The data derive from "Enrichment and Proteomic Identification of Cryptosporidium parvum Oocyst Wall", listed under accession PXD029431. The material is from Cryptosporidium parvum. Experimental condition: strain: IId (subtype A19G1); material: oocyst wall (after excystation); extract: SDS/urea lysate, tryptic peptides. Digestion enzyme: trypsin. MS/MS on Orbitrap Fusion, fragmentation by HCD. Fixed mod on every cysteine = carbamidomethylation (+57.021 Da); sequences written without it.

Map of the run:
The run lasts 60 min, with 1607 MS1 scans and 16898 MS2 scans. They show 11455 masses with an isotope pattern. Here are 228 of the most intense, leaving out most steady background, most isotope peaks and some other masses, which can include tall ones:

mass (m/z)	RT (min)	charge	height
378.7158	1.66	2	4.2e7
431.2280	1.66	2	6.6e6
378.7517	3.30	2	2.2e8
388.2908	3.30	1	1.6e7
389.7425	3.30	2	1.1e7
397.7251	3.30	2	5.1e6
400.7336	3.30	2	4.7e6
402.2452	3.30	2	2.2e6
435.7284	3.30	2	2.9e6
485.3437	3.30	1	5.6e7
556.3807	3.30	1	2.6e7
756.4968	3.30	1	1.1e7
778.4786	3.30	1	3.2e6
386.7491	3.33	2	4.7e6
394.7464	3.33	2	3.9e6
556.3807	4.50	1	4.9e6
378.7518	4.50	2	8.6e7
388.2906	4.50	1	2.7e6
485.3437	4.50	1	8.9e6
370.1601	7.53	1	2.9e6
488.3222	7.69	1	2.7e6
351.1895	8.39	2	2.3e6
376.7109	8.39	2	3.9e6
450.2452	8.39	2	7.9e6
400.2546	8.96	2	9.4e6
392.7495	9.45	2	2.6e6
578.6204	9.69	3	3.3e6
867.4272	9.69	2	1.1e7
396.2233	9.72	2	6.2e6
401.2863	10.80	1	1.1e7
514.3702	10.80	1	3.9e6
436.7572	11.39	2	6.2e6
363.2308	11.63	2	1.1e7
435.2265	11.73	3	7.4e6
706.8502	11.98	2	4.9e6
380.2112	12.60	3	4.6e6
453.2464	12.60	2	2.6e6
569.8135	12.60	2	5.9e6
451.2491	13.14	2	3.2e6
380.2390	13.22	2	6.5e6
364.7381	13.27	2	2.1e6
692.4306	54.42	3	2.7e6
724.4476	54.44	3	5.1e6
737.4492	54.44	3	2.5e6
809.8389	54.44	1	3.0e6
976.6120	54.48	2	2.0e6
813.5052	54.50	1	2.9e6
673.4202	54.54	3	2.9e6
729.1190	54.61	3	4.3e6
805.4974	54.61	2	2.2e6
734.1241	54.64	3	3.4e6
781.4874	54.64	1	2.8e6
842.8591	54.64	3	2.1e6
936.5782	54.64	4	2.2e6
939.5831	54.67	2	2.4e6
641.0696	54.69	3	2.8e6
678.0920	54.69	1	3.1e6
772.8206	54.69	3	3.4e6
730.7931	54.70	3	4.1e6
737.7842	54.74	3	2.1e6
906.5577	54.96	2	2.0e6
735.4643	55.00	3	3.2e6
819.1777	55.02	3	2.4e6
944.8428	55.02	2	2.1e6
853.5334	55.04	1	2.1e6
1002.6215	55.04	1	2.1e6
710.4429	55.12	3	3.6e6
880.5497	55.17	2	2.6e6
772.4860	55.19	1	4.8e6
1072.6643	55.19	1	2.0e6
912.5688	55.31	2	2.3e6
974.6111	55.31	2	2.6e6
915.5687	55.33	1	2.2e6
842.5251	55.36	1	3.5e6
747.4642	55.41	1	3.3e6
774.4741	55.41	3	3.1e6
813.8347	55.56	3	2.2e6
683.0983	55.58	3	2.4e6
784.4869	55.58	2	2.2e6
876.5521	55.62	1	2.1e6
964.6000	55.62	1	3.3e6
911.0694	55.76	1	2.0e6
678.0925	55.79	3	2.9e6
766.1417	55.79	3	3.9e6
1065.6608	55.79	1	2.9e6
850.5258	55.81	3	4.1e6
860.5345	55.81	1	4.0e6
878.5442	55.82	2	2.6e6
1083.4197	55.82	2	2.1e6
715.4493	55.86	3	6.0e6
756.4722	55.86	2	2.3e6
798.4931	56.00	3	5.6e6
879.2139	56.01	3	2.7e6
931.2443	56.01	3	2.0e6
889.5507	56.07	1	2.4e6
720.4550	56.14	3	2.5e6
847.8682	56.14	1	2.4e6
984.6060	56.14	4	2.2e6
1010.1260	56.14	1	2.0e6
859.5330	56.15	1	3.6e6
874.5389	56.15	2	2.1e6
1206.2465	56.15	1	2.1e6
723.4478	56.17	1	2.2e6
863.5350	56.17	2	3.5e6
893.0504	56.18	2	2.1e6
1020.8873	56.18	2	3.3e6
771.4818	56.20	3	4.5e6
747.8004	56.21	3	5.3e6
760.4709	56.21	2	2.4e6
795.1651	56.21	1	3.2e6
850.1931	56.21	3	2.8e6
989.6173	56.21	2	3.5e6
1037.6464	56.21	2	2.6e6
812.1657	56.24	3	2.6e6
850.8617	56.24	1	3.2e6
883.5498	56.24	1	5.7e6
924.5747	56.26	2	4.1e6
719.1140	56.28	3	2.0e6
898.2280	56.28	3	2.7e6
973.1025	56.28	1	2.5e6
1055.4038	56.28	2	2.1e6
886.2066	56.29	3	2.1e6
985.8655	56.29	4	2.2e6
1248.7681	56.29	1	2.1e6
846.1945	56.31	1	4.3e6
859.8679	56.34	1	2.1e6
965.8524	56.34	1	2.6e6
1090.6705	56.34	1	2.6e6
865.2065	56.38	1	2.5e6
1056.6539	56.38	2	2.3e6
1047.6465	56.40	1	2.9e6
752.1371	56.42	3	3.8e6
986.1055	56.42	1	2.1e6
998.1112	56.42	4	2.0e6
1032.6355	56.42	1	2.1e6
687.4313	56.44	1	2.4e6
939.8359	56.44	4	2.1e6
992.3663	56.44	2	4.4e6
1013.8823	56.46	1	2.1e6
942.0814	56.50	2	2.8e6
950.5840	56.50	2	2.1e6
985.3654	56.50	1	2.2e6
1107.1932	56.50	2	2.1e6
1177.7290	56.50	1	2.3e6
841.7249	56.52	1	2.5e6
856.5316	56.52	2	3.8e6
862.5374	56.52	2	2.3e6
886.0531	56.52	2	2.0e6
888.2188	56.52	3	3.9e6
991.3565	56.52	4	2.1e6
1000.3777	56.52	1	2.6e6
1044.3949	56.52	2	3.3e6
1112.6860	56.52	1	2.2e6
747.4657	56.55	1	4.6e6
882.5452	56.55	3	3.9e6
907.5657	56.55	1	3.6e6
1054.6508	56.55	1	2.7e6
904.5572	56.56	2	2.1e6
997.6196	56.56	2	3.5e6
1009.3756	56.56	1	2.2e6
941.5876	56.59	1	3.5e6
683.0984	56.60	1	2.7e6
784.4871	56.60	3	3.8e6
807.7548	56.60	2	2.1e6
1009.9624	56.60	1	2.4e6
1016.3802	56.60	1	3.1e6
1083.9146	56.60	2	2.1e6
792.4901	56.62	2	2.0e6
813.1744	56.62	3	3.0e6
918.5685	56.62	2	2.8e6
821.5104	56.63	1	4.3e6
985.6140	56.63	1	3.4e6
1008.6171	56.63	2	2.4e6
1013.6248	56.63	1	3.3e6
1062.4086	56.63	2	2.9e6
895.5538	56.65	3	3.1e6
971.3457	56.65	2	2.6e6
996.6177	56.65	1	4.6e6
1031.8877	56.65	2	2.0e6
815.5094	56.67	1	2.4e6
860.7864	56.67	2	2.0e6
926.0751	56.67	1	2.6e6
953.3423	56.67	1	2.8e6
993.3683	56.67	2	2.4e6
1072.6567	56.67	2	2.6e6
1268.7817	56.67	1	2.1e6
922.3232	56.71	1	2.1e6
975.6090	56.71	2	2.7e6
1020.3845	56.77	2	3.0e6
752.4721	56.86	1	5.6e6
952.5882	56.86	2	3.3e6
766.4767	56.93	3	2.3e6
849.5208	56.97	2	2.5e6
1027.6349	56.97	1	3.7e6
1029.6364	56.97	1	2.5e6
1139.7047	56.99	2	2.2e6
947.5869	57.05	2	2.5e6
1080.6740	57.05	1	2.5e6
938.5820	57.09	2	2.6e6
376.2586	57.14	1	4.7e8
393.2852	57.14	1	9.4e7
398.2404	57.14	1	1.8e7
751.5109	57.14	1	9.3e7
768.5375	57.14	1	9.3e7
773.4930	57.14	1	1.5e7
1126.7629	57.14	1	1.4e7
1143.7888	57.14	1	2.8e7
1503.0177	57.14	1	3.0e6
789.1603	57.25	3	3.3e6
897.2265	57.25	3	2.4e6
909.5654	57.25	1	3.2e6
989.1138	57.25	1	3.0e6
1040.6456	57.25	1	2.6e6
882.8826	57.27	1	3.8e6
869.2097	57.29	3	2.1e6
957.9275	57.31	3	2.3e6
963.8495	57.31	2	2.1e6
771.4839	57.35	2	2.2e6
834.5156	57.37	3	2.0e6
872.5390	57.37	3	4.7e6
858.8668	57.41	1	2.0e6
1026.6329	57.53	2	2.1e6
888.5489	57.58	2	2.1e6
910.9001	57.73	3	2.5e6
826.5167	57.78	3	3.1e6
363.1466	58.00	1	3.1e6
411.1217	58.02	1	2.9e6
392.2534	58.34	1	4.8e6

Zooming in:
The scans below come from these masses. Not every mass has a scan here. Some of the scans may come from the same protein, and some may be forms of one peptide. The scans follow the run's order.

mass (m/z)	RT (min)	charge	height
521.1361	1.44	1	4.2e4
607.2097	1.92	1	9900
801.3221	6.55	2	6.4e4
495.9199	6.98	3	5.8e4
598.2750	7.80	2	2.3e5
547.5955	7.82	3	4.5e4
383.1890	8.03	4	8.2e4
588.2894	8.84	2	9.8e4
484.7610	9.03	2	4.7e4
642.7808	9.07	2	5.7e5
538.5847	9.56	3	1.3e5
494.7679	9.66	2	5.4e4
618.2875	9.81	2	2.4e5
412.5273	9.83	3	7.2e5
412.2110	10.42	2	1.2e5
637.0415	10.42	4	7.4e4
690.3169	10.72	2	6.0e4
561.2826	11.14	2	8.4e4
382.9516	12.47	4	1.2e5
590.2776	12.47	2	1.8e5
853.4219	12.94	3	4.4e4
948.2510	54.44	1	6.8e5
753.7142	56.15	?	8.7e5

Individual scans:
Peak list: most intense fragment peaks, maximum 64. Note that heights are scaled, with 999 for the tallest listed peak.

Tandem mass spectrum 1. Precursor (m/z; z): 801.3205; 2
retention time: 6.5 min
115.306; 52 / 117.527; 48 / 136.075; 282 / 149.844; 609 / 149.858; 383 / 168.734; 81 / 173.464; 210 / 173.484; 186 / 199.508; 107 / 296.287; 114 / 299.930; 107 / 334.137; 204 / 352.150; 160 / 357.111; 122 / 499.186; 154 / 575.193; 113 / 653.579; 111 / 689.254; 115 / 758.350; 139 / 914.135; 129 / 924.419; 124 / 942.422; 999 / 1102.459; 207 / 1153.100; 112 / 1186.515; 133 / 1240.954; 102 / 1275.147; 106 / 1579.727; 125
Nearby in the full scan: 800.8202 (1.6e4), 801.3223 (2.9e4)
Best hit: TSYM[Oxidation]CPSGTSDGHGK selected as M+1 (good)
Protein: Oocyst wall protein 6 (COWP6, Q6S5I8)
Assigned peaks: 136.075 immonium Y | 334.137 b3-H2O | 352.150 b3 | 499.186 b4 | 758.350 y8 | 924.419 y10-H2O | 942.422 y10 | 1102.459 y11

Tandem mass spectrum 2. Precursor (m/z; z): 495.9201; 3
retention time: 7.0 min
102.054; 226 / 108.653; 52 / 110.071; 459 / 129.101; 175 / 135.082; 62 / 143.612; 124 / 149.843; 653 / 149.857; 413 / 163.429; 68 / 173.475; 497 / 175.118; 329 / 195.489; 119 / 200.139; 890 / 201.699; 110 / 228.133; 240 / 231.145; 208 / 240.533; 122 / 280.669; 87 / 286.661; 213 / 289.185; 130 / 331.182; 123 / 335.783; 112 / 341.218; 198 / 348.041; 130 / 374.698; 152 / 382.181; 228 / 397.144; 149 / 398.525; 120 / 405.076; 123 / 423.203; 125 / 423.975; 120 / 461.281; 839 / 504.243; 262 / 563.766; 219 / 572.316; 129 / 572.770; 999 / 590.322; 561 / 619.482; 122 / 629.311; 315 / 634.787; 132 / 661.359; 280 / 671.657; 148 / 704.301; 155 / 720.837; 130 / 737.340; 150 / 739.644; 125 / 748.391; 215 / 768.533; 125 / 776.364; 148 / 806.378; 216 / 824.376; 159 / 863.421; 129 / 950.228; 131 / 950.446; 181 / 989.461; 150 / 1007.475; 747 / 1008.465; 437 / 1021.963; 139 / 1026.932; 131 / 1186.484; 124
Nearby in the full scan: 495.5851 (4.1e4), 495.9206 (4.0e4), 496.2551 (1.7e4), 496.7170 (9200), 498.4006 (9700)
Best hit: NLIHGSDSAESAKR selected as M+1 (firm)
Protein: nucleoside-diphosphate kinase (cgd4_1940, F0X475)
Assigned peaks: 102.054 immonium E | 110.071 immonium H | 175.118 y1 | 200.139 a2 | 228.133 b2 | 231.145 y4 2+ | 286.661 y5-H2O 2+ | 331.182 y6 2+ | 341.218 b3 | 374.698 y7 2+ | 382.181 y11 3+ | 397.144 internal-HGSD | 423.203 y8-H2O 2+ | 461.281 y4 | 504.243 y10 2+ | 563.766 y11-H2O 2+ | 572.316 y5-H2O | 572.770 y11 2+ | 590.322 y5 | 629.311 y12 2+ | 661.359 y6 | 748.391 y7 | 806.378 b8-H2O | 824.376 b8 | 863.421 y8 | 950.446 y9 | 989.461 y10-H2O | 1007.475 y10

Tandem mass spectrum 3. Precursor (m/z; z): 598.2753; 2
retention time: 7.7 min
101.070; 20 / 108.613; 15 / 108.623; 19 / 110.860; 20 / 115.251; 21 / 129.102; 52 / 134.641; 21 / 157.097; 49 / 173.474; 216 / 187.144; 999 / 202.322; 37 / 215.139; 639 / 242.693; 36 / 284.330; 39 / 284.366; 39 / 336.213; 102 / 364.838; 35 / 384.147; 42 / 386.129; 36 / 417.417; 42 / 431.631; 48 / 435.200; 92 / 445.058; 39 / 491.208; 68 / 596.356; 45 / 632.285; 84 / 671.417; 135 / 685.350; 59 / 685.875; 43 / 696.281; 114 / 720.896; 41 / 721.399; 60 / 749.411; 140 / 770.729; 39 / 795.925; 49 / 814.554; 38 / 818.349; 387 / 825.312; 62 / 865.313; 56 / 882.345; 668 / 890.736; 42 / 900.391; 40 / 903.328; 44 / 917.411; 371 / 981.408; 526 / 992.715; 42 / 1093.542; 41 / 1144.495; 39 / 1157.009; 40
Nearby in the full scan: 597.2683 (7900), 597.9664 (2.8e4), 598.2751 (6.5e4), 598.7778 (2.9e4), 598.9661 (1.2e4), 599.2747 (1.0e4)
Best hit: TLVGENM[Oxidation]CQK (firm)
Protein: Oocyst wall protein, possible (56k.19, A0A7G2HKK9)
Assigned peaks: 101.070 immonium Q | 129.102 y1-H2O | 157.097 internal-VG | 187.144 a2 | 215.139 b2 | 435.200 y3 | 491.208 y8 2+ | 696.281 y5 | 818.349 y7-CH4SO | 825.312 y6 | 865.313 y7-NH3 | 882.345 y7 | 917.411 y8-CH4SO | 981.408 y8

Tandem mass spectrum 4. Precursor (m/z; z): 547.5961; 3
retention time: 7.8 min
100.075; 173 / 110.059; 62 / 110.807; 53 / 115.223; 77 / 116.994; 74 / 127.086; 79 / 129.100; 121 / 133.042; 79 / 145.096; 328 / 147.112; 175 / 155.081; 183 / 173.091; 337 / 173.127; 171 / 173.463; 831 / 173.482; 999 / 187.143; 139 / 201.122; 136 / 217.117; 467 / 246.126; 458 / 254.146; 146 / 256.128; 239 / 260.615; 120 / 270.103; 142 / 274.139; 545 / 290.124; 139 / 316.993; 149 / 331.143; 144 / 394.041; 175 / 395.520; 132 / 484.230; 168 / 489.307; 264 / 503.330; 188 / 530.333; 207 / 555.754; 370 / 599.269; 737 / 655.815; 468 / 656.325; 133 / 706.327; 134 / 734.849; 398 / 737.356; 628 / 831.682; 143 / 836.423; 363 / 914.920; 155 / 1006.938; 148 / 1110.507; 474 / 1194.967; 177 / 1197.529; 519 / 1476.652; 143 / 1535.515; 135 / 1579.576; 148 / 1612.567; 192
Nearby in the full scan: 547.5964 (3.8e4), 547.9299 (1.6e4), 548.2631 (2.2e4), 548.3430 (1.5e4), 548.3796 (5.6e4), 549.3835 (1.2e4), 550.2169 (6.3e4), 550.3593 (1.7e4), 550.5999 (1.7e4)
Best hit: ATGTLSGGCVCSTNKK (firm)
Protein: Uncharacterized protein (CPATCC_001361, A0A7S7LHY2)
Assigned peaks: 129.100 y1-H2O | 133.042 immonium C(cam) | 145.096 a2 | 147.112 y1 | 155.081 b2-H2O | 173.091 b2 | 555.754 y10 2+ | 599.269 y11 2+ | 655.815 y12 2+ | 706.327 y13 2+ | 734.849 y14 2+ | 737.356 y6 | 836.423 y7 | 1110.507 y10 | 1197.529 y11 | 1476.652 b15-H2O

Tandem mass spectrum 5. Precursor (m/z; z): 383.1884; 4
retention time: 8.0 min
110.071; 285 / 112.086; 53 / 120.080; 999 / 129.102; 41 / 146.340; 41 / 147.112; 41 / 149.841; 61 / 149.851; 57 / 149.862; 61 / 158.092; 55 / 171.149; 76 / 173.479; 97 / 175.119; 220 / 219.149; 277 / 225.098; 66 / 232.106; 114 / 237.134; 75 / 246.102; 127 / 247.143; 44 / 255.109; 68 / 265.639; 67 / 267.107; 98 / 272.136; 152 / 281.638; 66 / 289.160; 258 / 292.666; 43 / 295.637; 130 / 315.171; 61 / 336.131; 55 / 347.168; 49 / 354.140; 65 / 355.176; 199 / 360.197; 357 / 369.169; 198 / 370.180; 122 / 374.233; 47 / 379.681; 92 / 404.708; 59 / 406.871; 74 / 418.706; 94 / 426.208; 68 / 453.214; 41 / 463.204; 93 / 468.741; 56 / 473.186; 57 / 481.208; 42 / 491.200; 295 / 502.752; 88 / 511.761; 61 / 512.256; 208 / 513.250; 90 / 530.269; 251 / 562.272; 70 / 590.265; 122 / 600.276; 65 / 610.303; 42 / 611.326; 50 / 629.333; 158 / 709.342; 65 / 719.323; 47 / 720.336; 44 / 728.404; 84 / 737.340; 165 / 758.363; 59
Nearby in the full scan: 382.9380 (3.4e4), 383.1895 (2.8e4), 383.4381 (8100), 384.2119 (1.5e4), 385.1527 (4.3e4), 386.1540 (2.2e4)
Best hit: FVHESHVVSM[Oxidation]ANR selected as M+1 (firm)
Protein: Peptidyl-prolyl cis-trans isomerase (CPATCC_000335, A0A7S7RHC1)
Assigned peaks: 110.071 immonium H | 112.086 immonium R-NH3 | 120.080 immonium F | 158.092 y1-NH3 | 175.119 y1 | 219.149 a2 | 225.098 internal-SH | 237.134 internal-VH | 247.143 b2 | 267.107 internal-HE | 272.136 y2-NH3 | 289.160 y2 | 315.171 y6-CH4SO 2+ | 336.131 internal-HES-H2O | 347.168 y6 2+ | 354.140 internal-HES | 360.197 y3 | 369.169 b6 2+ | 418.706 b7 2+ | 491.200 internal-HESH | 502.752 b9-H2O 2+ | 511.761 b9 2+ | 513.250 b4 | 530.269 y5-CH4SO | 600.276 b5 | 629.333 y6-CH4SO | 709.342 a6 | 719.323 b6-H2O | 728.404 y7-CH4SO | 737.340 b6

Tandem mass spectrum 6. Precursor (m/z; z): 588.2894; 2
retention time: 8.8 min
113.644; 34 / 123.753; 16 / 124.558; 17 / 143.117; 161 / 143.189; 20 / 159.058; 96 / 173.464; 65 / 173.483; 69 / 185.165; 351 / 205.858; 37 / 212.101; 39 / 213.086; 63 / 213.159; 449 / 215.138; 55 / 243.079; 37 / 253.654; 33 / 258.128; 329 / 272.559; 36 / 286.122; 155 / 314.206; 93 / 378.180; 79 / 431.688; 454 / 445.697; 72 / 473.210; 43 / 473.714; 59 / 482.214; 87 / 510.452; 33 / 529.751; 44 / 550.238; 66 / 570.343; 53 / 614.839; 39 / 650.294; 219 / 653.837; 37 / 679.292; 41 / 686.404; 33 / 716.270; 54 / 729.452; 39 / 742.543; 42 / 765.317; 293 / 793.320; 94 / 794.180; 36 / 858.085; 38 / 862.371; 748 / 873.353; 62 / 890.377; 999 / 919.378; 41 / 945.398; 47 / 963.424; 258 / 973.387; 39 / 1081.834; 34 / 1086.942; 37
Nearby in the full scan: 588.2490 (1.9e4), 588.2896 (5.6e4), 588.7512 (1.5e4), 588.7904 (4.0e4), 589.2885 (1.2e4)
Best hit: VLTPDGSQCAK (firm)
Protein: Oocyst wall protein 6 (COWP6, Q6S5I8)
Assigned peaks: 185.165 a2 | 213.086 internal-PD | 213.159 b2 | 215.138 internal-LT | 314.206 b3 | 378.180 y3 | 431.688 y8 2+ | 473.210 y9-H2O 2+ | 482.214 y9 2+ | 529.751 y10-H2O 2+ | 650.294 y6 | 765.317 y7 | 862.371 y8 | 945.398 y9-H2O | 963.424 y9

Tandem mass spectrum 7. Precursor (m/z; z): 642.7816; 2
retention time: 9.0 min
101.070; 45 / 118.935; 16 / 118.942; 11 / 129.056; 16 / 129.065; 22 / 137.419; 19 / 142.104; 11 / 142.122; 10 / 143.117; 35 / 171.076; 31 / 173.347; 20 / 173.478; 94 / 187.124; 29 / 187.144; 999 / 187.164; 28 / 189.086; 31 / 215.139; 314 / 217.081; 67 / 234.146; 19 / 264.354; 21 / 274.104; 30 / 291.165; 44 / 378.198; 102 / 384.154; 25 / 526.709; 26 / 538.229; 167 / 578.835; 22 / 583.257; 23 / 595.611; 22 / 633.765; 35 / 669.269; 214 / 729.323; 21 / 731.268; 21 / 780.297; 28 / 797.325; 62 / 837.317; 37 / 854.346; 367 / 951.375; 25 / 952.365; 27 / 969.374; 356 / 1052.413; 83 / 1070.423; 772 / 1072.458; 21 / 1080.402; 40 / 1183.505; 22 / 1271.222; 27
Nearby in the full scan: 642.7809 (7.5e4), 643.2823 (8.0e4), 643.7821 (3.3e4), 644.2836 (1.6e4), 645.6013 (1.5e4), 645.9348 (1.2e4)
Best hit: TLTDGQMCSGSK (firm)
Protein: Oocyst wall protein, possible (56k.19, A0A7G2HKK9)
Assigned peaks: 101.070 immonium Q | 187.144 a2 | 189.086 internal-TD-CO | 215.139 b2 | 217.081 internal-TD | 234.146 y2 | 274.104 internal-TDG | 291.165 y3 | 378.198 y4 | 526.709 y10-H2O 2+ | 538.229 y5 | 583.257 y11-H2O 2+ | 669.269 y6 | 729.323 b7-H2O | 780.297 y7-NH3 | 797.325 y7 | 837.317 y8-NH3 | 854.346 y8 | 969.374 y9 | 1052.413 y10-H2O | 1070.423 y10 | 1183.505 y11

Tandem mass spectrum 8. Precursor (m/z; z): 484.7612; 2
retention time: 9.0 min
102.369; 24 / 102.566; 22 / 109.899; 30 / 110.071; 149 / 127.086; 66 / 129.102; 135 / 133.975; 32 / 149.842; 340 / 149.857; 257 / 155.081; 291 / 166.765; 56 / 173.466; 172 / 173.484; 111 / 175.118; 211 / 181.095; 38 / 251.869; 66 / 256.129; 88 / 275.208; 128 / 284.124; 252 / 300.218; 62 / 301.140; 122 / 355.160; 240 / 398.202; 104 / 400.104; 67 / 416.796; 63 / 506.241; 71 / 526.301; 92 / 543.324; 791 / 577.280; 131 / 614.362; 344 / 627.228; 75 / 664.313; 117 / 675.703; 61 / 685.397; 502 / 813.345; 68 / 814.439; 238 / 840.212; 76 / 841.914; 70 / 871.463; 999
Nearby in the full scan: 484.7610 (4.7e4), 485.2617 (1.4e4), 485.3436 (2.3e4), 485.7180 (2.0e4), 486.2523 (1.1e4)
Best hit: PGEAAPGTIR (firm)
Protein: nucleoside-diphosphate kinase (cgd4_1940, F0X475)
Assigned peaks: 127.086 a2 | 155.081 b2 | 175.118 y1 | 256.129 a3 | 284.124 b3 | 355.160 b4 | 526.301 y5-NH3 | 543.324 y5 | 614.362 y6 | 685.397 y7 | 814.439 y8 | 871.463 y9

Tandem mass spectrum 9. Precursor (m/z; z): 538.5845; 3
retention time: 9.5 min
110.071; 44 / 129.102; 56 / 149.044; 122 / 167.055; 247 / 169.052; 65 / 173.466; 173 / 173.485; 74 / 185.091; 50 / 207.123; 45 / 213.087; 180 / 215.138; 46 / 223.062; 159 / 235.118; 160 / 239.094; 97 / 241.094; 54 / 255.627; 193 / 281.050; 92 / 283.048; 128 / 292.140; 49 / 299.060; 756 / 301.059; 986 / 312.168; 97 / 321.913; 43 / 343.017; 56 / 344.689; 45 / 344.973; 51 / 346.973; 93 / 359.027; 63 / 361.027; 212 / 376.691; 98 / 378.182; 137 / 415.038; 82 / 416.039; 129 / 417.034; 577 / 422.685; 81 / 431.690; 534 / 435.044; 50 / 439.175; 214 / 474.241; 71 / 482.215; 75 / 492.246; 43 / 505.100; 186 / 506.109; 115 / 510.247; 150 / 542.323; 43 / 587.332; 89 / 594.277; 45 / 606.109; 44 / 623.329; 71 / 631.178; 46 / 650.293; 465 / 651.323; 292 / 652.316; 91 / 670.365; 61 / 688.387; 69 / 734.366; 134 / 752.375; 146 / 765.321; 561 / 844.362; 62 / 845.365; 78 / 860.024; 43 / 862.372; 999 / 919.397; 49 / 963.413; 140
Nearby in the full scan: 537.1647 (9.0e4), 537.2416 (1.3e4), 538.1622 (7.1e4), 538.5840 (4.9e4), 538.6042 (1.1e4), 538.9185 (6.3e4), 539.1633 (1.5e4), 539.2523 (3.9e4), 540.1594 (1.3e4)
Against scan 6, the neutral mass is about 438.17 Da heavier. The peaks in common include that scan's y3, y6, y7, y8, y8 2+, y9 and y9 2+. Shifted by that mass: that scan's b2 to 651.323 (b6 here), b3 to 752.375 (b7 here).
Best hit: PHGM[Oxidation]VLTPDGSQCAK (firm)
Protein: Oocyst wall protein 6 (COWP6, Q6S5I8)
Assigned peaks: 110.071 immonium H | 129.102 y1-H2O | 185.091 internal-PD-CO | 207.123 a2 | 213.087 internal-PD | 215.138 internal-LT | 235.118 b2 | 292.140 b3 | 376.691 b7 2+ | 378.182 y3 | 422.685 y8-H2O 2+ | 431.690 y8 2+ | 439.175 b4 | 482.215 y9 2+ | 587.332 b6-CH4SO | 623.329 a6 | 650.293 y6 | 651.323 b6 | 734.366 b7-H2O | 752.375 b7 | 765.321 y7 | 844.362 y8-H2O | 862.372 y8 | 963.413 y9

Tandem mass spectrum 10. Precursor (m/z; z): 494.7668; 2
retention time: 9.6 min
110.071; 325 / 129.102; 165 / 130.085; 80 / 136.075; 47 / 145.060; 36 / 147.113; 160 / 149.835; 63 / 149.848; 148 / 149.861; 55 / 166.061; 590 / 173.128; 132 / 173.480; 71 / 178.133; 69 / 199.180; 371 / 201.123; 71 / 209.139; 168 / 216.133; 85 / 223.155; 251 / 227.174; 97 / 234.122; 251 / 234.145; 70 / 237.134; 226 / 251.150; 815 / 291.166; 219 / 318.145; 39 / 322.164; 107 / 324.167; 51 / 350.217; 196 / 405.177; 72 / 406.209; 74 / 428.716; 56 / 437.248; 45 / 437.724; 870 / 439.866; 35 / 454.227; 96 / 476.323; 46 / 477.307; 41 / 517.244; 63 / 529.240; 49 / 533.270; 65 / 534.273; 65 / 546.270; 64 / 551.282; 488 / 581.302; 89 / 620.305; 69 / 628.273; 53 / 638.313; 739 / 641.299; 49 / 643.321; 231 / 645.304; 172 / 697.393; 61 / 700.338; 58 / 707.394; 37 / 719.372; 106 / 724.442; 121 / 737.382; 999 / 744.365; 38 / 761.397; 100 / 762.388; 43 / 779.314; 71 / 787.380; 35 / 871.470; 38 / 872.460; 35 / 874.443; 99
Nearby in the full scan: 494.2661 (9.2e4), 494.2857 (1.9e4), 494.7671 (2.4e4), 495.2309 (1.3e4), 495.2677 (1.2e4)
Best hit: IHVSPYGSK selected as M+1 (firm)
Protein: Uncharacterized protein (CPATCC_003610, A0A7S7RFC5)
Assigned peaks: 110.071 immonium H | 129.102 y1-H2O | 130.085 y1-NH3 | 136.075 immonium Y | 145.060 internal-GS | 147.113 y1 | 209.139 internal-HV-CO | 216.133 y2-H2O | 223.155 a2 | 234.145 y2 | 237.134 internal-HV | 251.150 b2 | 291.166 y3 | 318.145 internal-PYG | 324.167 internal-HVS | 350.217 b3 | 405.177 internal-SPYG | 428.716 y8-H2O 2+ | 437.248 b4 | 437.724 y8 2+ | 454.227 y4 | 533.270 y5-H2O | 534.273 y5-H2O M+1 | 551.282 y5 | 620.305 y6-H2O | 638.313 y6 | 719.372 y7-H2O | 737.382 y7 | 874.443 y8

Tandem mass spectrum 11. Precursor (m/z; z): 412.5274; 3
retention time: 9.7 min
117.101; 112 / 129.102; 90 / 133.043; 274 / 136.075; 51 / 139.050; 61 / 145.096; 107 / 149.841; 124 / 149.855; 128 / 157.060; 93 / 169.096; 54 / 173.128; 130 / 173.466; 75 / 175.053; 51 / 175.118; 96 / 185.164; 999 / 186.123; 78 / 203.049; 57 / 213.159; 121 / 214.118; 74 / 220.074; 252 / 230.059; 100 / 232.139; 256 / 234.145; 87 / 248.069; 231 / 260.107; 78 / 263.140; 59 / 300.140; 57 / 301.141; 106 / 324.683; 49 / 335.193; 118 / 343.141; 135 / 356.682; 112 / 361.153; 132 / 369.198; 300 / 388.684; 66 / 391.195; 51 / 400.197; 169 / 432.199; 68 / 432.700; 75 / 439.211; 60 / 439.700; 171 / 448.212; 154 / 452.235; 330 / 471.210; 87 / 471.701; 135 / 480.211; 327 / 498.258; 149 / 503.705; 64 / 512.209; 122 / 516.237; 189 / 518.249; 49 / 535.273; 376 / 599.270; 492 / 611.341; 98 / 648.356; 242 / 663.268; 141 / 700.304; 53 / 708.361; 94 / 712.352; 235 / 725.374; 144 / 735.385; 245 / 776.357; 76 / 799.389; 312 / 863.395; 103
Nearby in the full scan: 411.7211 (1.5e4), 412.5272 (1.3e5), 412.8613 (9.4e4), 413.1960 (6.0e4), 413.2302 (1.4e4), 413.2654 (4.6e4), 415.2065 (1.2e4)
Best hit: LVCSLM[Oxidation]M[Oxidation]HGR (firm)
Protein: Cgd6_4320 protein (cgd6_4320, Q7YYK8)
Assigned peaks: 133.043 immonium C(cam) | 175.118 y1 | 185.164 a2 | 213.159 b2 | 232.139 y2 | 343.141 internal-CSL-H2O | 356.682 y6-CH4SO 2+ | 361.153 internal-CSL | 369.198 y3 | 388.684 y6 2+ | 391.195 parent-CH4SO 3+ | 400.197 y7-CH4SO 2+ | 432.199 y7 2+ | 432.700 y7 2+ M+1 | 452.235 y4-CH4SO | 480.211 y8-CH4SO 2+ | 503.705 y8-NH3 2+ | 512.209 y8 2+ | 516.237 y4 | 599.270 y5-CH4SO | 663.268 y5 | 712.352 y6-CH4SO | 776.357 y6 | 799.389 y7-CH4SO | 863.395 y7

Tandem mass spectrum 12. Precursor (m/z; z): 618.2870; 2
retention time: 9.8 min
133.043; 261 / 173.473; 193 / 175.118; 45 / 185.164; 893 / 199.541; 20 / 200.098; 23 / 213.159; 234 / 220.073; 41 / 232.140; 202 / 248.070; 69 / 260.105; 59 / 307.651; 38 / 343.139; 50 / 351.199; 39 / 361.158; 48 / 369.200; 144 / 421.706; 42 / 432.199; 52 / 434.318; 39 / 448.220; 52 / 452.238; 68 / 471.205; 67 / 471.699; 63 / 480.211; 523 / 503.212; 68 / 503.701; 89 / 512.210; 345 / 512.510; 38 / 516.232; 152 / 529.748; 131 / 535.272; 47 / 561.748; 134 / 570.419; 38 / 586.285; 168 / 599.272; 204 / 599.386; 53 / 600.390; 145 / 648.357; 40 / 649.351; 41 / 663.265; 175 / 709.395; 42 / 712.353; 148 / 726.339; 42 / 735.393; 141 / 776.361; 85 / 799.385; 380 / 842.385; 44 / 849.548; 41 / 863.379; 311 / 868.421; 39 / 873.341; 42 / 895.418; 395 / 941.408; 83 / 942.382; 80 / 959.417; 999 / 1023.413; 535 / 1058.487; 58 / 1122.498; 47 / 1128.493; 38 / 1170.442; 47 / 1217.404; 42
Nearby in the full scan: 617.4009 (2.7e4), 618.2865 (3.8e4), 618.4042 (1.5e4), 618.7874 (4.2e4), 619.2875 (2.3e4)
The same neutral mass as scan 11, in a different charge state and at about the same time. Recurring here: that scan's y2, y3, y4, y5, y6, y7, y7 2+ and y8 2+.
Best hit: LVCSLM[Oxidation]M[Oxidation]HGR (firm)
Protein: Cgd6_4320 protein (cgd6_4320, Q7YYK8)
Assigned peaks: 133.043 immonium C(cam) | 175.118 y1 | 185.164 a2 | 213.159 b2 | 220.073 internal-CS-CO | 232.140 y2 | 248.070 internal-CS | 260.105 internal-VC | 369.200 y3 | 432.199 y7 2+ | 452.238 y4-CH4SO | 480.211 y8-CH4SO 2+ | 503.212 y8-H2O 2+ | 503.701 y8-NH3 2+ | 512.210 y8 2+ | 516.232 y4 | 529.748 y9-CH4SO 2+ | 561.748 y9 2+ | 586.285 parent-CH4SO 2+ | 599.272 y5-CH4SO | 663.265 y5 | 712.353 y6-CH4SO | 776.361 y6 | 799.385 y7-CH4SO | 863.379 y7 | 959.417 y8-CH4SO | 1023.413 y8 | 1058.487 y9-CH4SO | 1122.498 y9

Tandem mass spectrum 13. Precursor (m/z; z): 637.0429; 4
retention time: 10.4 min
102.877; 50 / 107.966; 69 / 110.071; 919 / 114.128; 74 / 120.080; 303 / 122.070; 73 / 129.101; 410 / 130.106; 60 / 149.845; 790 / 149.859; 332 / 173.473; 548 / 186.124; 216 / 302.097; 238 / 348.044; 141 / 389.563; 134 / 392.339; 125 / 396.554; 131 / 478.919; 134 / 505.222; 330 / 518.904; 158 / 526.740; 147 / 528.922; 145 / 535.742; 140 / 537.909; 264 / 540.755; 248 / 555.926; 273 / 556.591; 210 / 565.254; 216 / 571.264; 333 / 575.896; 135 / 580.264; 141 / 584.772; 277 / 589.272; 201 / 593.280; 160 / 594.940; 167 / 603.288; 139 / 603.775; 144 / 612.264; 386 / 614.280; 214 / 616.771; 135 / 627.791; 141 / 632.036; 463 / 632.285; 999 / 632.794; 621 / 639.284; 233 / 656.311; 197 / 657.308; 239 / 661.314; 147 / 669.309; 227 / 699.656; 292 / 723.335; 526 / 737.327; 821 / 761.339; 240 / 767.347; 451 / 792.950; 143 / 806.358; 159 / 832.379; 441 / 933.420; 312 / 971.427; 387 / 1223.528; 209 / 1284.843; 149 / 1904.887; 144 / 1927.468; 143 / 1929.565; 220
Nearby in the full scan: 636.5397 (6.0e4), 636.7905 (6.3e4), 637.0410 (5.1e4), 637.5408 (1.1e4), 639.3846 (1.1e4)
Best hit: KCFDTQTVPGELGCPVGYTDGDK selected as M+1 (speculative)
Protein: Oocyst wall protein, possible (56k.19, A0A7G2HKK9), if the peptide is right
Assigned peaks: 120.080 immonium F | 129.101 y1-H2O | 130.106 y1-H2O M+1 | 632.285 b11 2+ | 832.379 y16 2+ | 933.420 y9-H2O

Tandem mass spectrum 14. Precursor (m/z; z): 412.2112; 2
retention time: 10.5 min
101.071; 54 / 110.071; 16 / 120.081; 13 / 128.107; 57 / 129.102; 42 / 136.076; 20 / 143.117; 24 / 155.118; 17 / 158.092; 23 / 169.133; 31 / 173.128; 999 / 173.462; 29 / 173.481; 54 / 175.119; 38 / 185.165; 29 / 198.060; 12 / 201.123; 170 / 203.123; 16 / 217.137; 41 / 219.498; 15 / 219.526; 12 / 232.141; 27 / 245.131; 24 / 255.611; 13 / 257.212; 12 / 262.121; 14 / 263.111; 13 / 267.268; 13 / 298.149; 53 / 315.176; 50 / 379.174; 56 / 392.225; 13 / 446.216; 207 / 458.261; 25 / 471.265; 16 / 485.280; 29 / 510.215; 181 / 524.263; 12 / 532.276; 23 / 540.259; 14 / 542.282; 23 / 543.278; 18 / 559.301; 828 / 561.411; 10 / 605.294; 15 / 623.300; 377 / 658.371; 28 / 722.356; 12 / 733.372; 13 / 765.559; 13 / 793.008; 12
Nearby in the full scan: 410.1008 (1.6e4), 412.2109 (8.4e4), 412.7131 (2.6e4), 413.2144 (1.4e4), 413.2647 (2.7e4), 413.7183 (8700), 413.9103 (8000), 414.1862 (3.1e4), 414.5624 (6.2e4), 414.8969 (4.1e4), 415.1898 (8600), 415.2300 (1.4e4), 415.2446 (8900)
Best hit: TVLMM[Oxidation]GR (firm)
Protein: Elongation factor 2 (Q23716)
Assigned peaks: 158.092 y1-NH3 | 173.128 a2 | 175.119 y1 | 201.123 b2 | 217.137 internal-LM-CO | 232.141 y2 | 245.131 internal-LM | 255.611 y4 2+ | 315.176 y3-CH4SO | 379.174 y3 | 446.216 y4-CH4SO | 510.215 y4 | 559.301 y5-CH4SO | 623.300 y5 | 658.371 y6-CH4SO

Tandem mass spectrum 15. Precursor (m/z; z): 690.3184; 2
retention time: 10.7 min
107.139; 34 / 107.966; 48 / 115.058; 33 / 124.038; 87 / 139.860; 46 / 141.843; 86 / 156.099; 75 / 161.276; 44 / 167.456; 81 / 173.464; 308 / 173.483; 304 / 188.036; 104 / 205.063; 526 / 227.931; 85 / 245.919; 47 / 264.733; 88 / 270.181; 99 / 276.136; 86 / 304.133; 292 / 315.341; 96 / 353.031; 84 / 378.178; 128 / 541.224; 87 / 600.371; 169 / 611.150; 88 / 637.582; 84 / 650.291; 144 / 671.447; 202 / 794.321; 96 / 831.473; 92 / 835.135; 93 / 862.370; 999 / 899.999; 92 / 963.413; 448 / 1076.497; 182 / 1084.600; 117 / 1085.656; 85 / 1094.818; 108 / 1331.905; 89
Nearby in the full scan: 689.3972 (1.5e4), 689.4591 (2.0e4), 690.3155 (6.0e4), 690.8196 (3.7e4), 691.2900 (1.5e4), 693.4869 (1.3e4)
Relative to scan 9, the neutral mass is about 234.11 Da lighter. The peaks in common include that scan's y3, y6, y8 and y9. Moved by the same mass: scan 9's b4 to 205.063 (b2 here).
Best hit: GM[Oxidation]VLTPDGSQCAK (firm)
Protein: Oocyst wall protein 6 (COWP6, Q6S5I8)
Assigned peaks: 205.063 b2 | 276.136 a3 | 304.133 b3 | 378.178 y3 | 650.291 y6 | 862.370 y8 | 963.413 y9 | 1076.497 y10

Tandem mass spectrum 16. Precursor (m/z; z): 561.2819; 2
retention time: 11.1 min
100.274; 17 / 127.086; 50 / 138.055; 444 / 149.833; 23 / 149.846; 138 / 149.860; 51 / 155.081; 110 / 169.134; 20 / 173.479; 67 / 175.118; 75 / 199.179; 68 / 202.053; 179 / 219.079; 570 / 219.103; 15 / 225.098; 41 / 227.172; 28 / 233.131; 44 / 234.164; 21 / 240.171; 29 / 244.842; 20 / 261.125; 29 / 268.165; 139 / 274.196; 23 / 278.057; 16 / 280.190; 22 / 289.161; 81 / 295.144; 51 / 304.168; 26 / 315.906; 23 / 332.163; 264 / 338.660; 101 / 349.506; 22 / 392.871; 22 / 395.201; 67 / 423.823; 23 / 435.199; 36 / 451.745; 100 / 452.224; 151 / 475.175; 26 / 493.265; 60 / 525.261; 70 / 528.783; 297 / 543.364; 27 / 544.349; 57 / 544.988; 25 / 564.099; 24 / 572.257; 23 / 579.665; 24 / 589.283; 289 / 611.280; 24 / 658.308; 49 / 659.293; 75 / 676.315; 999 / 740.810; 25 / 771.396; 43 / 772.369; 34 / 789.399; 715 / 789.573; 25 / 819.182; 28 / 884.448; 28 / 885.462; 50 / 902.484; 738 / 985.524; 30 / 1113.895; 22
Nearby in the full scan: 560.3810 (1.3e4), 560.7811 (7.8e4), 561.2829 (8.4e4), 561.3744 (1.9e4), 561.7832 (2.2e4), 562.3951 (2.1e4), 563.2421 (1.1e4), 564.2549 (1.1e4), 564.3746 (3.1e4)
Best hit: AM[Oxidation]LLSHYNR selected as M+1 (firm)
Protein: PH domain-containing protein (CPATCC_004107, A0A7S7LEI9)
Assigned peaks: 155.081 b2-CH4SO | 175.118 y1 | 219.079 b2 | 225.098 internal-SH | 233.131 internal-M[Oxidation]L-CO | 261.125 internal-M[Oxidation]L | 268.165 b3-CH4SO | 289.161 y2 | 295.144 y4 2+ | 304.168 a3 | 332.163 b3 | 338.660 y5 2+ | 395.201 y6 2+ | 435.199 y3-NH3 | 451.745 y7 2+ | 452.224 y3 | 493.265 y8-CH4SO 2+ | 525.261 y8 2+ | 528.783 parent-CH4SO 2+ | 572.257 y4-NH3 | 589.283 y4 | 658.308 y5-H2O | 659.293 y5-NH3 | 676.315 y5 | 772.369 y6-NH3 | 789.399 y6 | 885.462 y7-NH3 | 902.484 y7 | 985.524 y8-CH4SO

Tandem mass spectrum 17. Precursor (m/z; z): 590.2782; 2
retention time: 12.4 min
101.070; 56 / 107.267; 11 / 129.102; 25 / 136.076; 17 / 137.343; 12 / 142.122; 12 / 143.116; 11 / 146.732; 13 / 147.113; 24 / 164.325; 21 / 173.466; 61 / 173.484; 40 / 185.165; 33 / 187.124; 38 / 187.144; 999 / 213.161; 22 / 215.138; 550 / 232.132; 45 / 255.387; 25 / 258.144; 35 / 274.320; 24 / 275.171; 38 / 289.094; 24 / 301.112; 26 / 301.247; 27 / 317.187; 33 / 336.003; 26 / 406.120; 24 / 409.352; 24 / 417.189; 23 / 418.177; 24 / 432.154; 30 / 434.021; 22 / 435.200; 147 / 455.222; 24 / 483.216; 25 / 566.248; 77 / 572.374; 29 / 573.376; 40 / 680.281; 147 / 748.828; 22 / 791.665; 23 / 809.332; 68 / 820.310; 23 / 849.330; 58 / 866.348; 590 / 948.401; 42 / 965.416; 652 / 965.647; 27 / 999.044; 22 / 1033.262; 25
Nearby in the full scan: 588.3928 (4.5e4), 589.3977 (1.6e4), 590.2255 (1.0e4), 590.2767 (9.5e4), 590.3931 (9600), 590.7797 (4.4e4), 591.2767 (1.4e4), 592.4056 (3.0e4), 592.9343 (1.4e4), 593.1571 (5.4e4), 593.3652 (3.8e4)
Relative to scan 3, this peptide measures about 15.99 Da lighter. Recurring here: that scan's b2 and y3. Shifted by that mass, divided by the ion's charge: scan 3's y5 to 680.281, y6 to 809.332, y7 to 866.348, y8 to 965.416, y8 2+ to 483.216.
Best hit: TLVGENMCQK (firm)
Protein: Oocyst wall protein, possible (56k.19, A0A7G2HKK9)
Assigned peaks: 101.070 immonium Q | 129.102 y1-H2O | 147.113 y1 | 185.165 internal-LV-CO | 187.144 a2 | 213.161 internal-LV | 215.138 b2 | 258.144 y2-NH3 | 275.171 y2 | 289.094 internal-CQ | 301.112 internal-GEN | 406.120 internal-NMC | 417.189 y3-H2O | 418.177 y3-NH3 | 432.154 internal-GENM | 435.200 y3 | 483.216 y8 2+ | 566.248 y4 | 680.281 y5 | 809.332 y6 | 849.330 y7-NH3 | 866.348 y7 | 948.401 y8-NH3 | 965.416 y8

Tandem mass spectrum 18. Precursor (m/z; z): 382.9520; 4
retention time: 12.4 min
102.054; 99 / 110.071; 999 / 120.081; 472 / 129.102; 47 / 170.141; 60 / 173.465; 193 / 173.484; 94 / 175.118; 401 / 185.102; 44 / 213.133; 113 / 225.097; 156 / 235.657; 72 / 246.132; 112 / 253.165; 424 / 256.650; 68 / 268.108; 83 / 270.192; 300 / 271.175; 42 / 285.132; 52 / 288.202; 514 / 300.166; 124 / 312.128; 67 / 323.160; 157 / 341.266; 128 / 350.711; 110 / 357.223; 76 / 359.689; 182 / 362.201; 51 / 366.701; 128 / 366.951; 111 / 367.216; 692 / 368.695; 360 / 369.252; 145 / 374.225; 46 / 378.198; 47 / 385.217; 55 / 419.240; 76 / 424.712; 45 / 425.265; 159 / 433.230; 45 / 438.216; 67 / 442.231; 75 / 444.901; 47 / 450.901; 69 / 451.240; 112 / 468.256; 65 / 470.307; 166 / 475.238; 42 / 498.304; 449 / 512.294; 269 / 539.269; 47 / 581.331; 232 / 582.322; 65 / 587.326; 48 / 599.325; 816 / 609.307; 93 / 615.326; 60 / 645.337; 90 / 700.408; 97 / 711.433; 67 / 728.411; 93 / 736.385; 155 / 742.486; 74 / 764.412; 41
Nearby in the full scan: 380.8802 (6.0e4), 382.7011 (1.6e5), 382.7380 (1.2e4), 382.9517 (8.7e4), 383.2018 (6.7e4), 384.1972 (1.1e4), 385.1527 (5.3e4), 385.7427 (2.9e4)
Best hit: IRVEM[Oxidation]FHSSHLR selected as M+1 (firm)
Protein: PA14 domain-containing protein (CPATCC_003700, A0A7S7LEQ1)
Assigned peaks: 102.054 immonium E | 110.071 immonium H | 120.081 immonium F | 175.118 y1 | 213.133 y3 2+ | 225.097 internal-HS | 246.132 y6 3+ | 253.165 b2-NH3 | 256.650 y4 2+ | 270.192 b2 | 271.175 y2-NH3 | 285.132 internal-FH | 288.202 y2 | 300.166 y5 2+ | 312.128 internal-HSS | 341.266 a3 | 359.689 y6-H2O 2+ | 366.701 parent-CH4SO 4+ | 366.951 parent-CH4SO 4+ M+1 | 368.695 y6 2+ | 378.198 parent-H2O 4+ | 385.217 internal-RVE | 425.265 y3 | 433.230 y7-H2O 2+ | 442.231 y7 2+ | 470.307 a4 | 498.304 b4 | 512.294 y4 | 599.325 y5 | 645.337 b5 | 728.411 b6-CH4SO | 736.385 y6

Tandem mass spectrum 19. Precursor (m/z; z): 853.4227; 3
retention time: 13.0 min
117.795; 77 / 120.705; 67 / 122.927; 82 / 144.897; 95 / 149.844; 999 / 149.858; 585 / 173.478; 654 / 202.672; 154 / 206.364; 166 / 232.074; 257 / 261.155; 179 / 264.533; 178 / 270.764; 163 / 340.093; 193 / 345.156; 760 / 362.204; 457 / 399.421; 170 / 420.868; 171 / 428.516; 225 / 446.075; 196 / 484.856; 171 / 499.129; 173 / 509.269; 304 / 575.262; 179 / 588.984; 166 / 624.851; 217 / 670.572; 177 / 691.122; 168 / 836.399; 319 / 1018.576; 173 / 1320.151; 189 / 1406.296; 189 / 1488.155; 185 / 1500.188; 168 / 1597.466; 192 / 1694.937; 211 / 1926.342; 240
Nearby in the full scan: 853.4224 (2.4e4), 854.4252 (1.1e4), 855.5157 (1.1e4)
Best hit: VEFPVAISSSSSEEVLDNTGFTNK selected as M+1 (tentative); or NTFIVEFHEKHSIGTINDSQNK (speculative)
Protein: Uncharacterized protein (CPATCC_002182, A0A7S7LFN1), if the peptide is right
Assigned peaks, assuming the first: 261.155 y2 | 362.204 y3 | 509.269 y4

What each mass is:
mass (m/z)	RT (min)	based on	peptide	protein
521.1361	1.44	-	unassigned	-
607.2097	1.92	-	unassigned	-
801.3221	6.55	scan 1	TSYM[Oxidation]CPSGTSDGHGK selected as M+1	COWP6
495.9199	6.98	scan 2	NLIHGSDSAESAKR selected as M+1	nucleoside-diphosphate kinase (F0X475)
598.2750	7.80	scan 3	TLVGENM[Oxidation]CQK	56k.19
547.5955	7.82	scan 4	ATGTLSGGCVCSTNKK	Uncharacterized protein (A0A7S7LHY2)
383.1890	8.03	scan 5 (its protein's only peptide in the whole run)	FVHESHVVSM[Oxidation]ANR selected as M+1	Peptidyl-prolyl cis-trans isomerase (A0A7S7RHC1) (rests on one peptide)
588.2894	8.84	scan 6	VLTPDGSQCAK	COWP6
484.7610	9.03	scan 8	PGEAAPGTIR	nucleoside-diphosphate kinase (F0X475)
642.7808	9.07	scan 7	TLTDGQMCSGSK	56k.19
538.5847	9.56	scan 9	PHGM[Oxidation]VLTPDGSQCAK	COWP6
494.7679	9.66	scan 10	IHVSPYGSK selected as M+1	Uncharacterized protein (A0A7S7RFC5)
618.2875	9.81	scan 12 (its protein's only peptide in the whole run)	LVCSLM[Oxidation]M[Oxidation]HGR	Cgd6_4320 protein (Q7YYK8) (rests on one peptide)
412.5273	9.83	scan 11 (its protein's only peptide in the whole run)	LVCSLM[Oxidation]M[Oxidation]HGR	Cgd6_4320 protein (Q7YYK8) (rests on one peptide)
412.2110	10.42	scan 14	TVLMM[Oxidation]GR	Elongation factor 2 (Q23716)
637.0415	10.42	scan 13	KCFDTQTVPGELGCPVGYTDGDK selected as M+1 (only a guess)	56k.19, if the peptide is right
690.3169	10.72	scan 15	GM[Oxidation]VLTPDGSQCAK	COWP6
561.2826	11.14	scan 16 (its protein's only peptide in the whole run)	AM[Oxidation]LLSHYNR selected as M+1	PH domain-containing protein (A0A7S7LEI9) (rests on one peptide)
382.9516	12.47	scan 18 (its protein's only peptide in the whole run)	IRVEM[Oxidation]FHSSHLR selected as M+1	PA14 domain-containing protein (A0A7S7LEQ1) (rests on one peptide)
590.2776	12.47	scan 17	TLVGENMCQK	56k.19
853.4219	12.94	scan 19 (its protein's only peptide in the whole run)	VEFPVAISSSSSEEVLDNTGFTNK selected as M+1 (uncertain)	Uncharacterized protein (A0A7S7LFN1), if the peptide is right (rests on one peptide)
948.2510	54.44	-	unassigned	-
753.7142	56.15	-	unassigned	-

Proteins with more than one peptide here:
- Scans 1, 6, 9 and 15: 4 peptides of Oocyst wall protein 6 (COWP6, Q6S5I8). These scans cover residues 455-469 and 483-497 of its 538 residues.
- Scans 2 and 8: 2 peptides of nucleoside-diphosphate kinase (cgd4_1940, F0X475). These scans cover residues 94-103 and 113-126 of its 150 residues.
- Scans 3, 7 and 17: 2 peptides of Oocyst wall protein, possible (56k.19, A0A7G2HKK9). These scans cover residues 1402-1411 and 1426-1437 of its 1761 residues. Scan 13 may belong here too.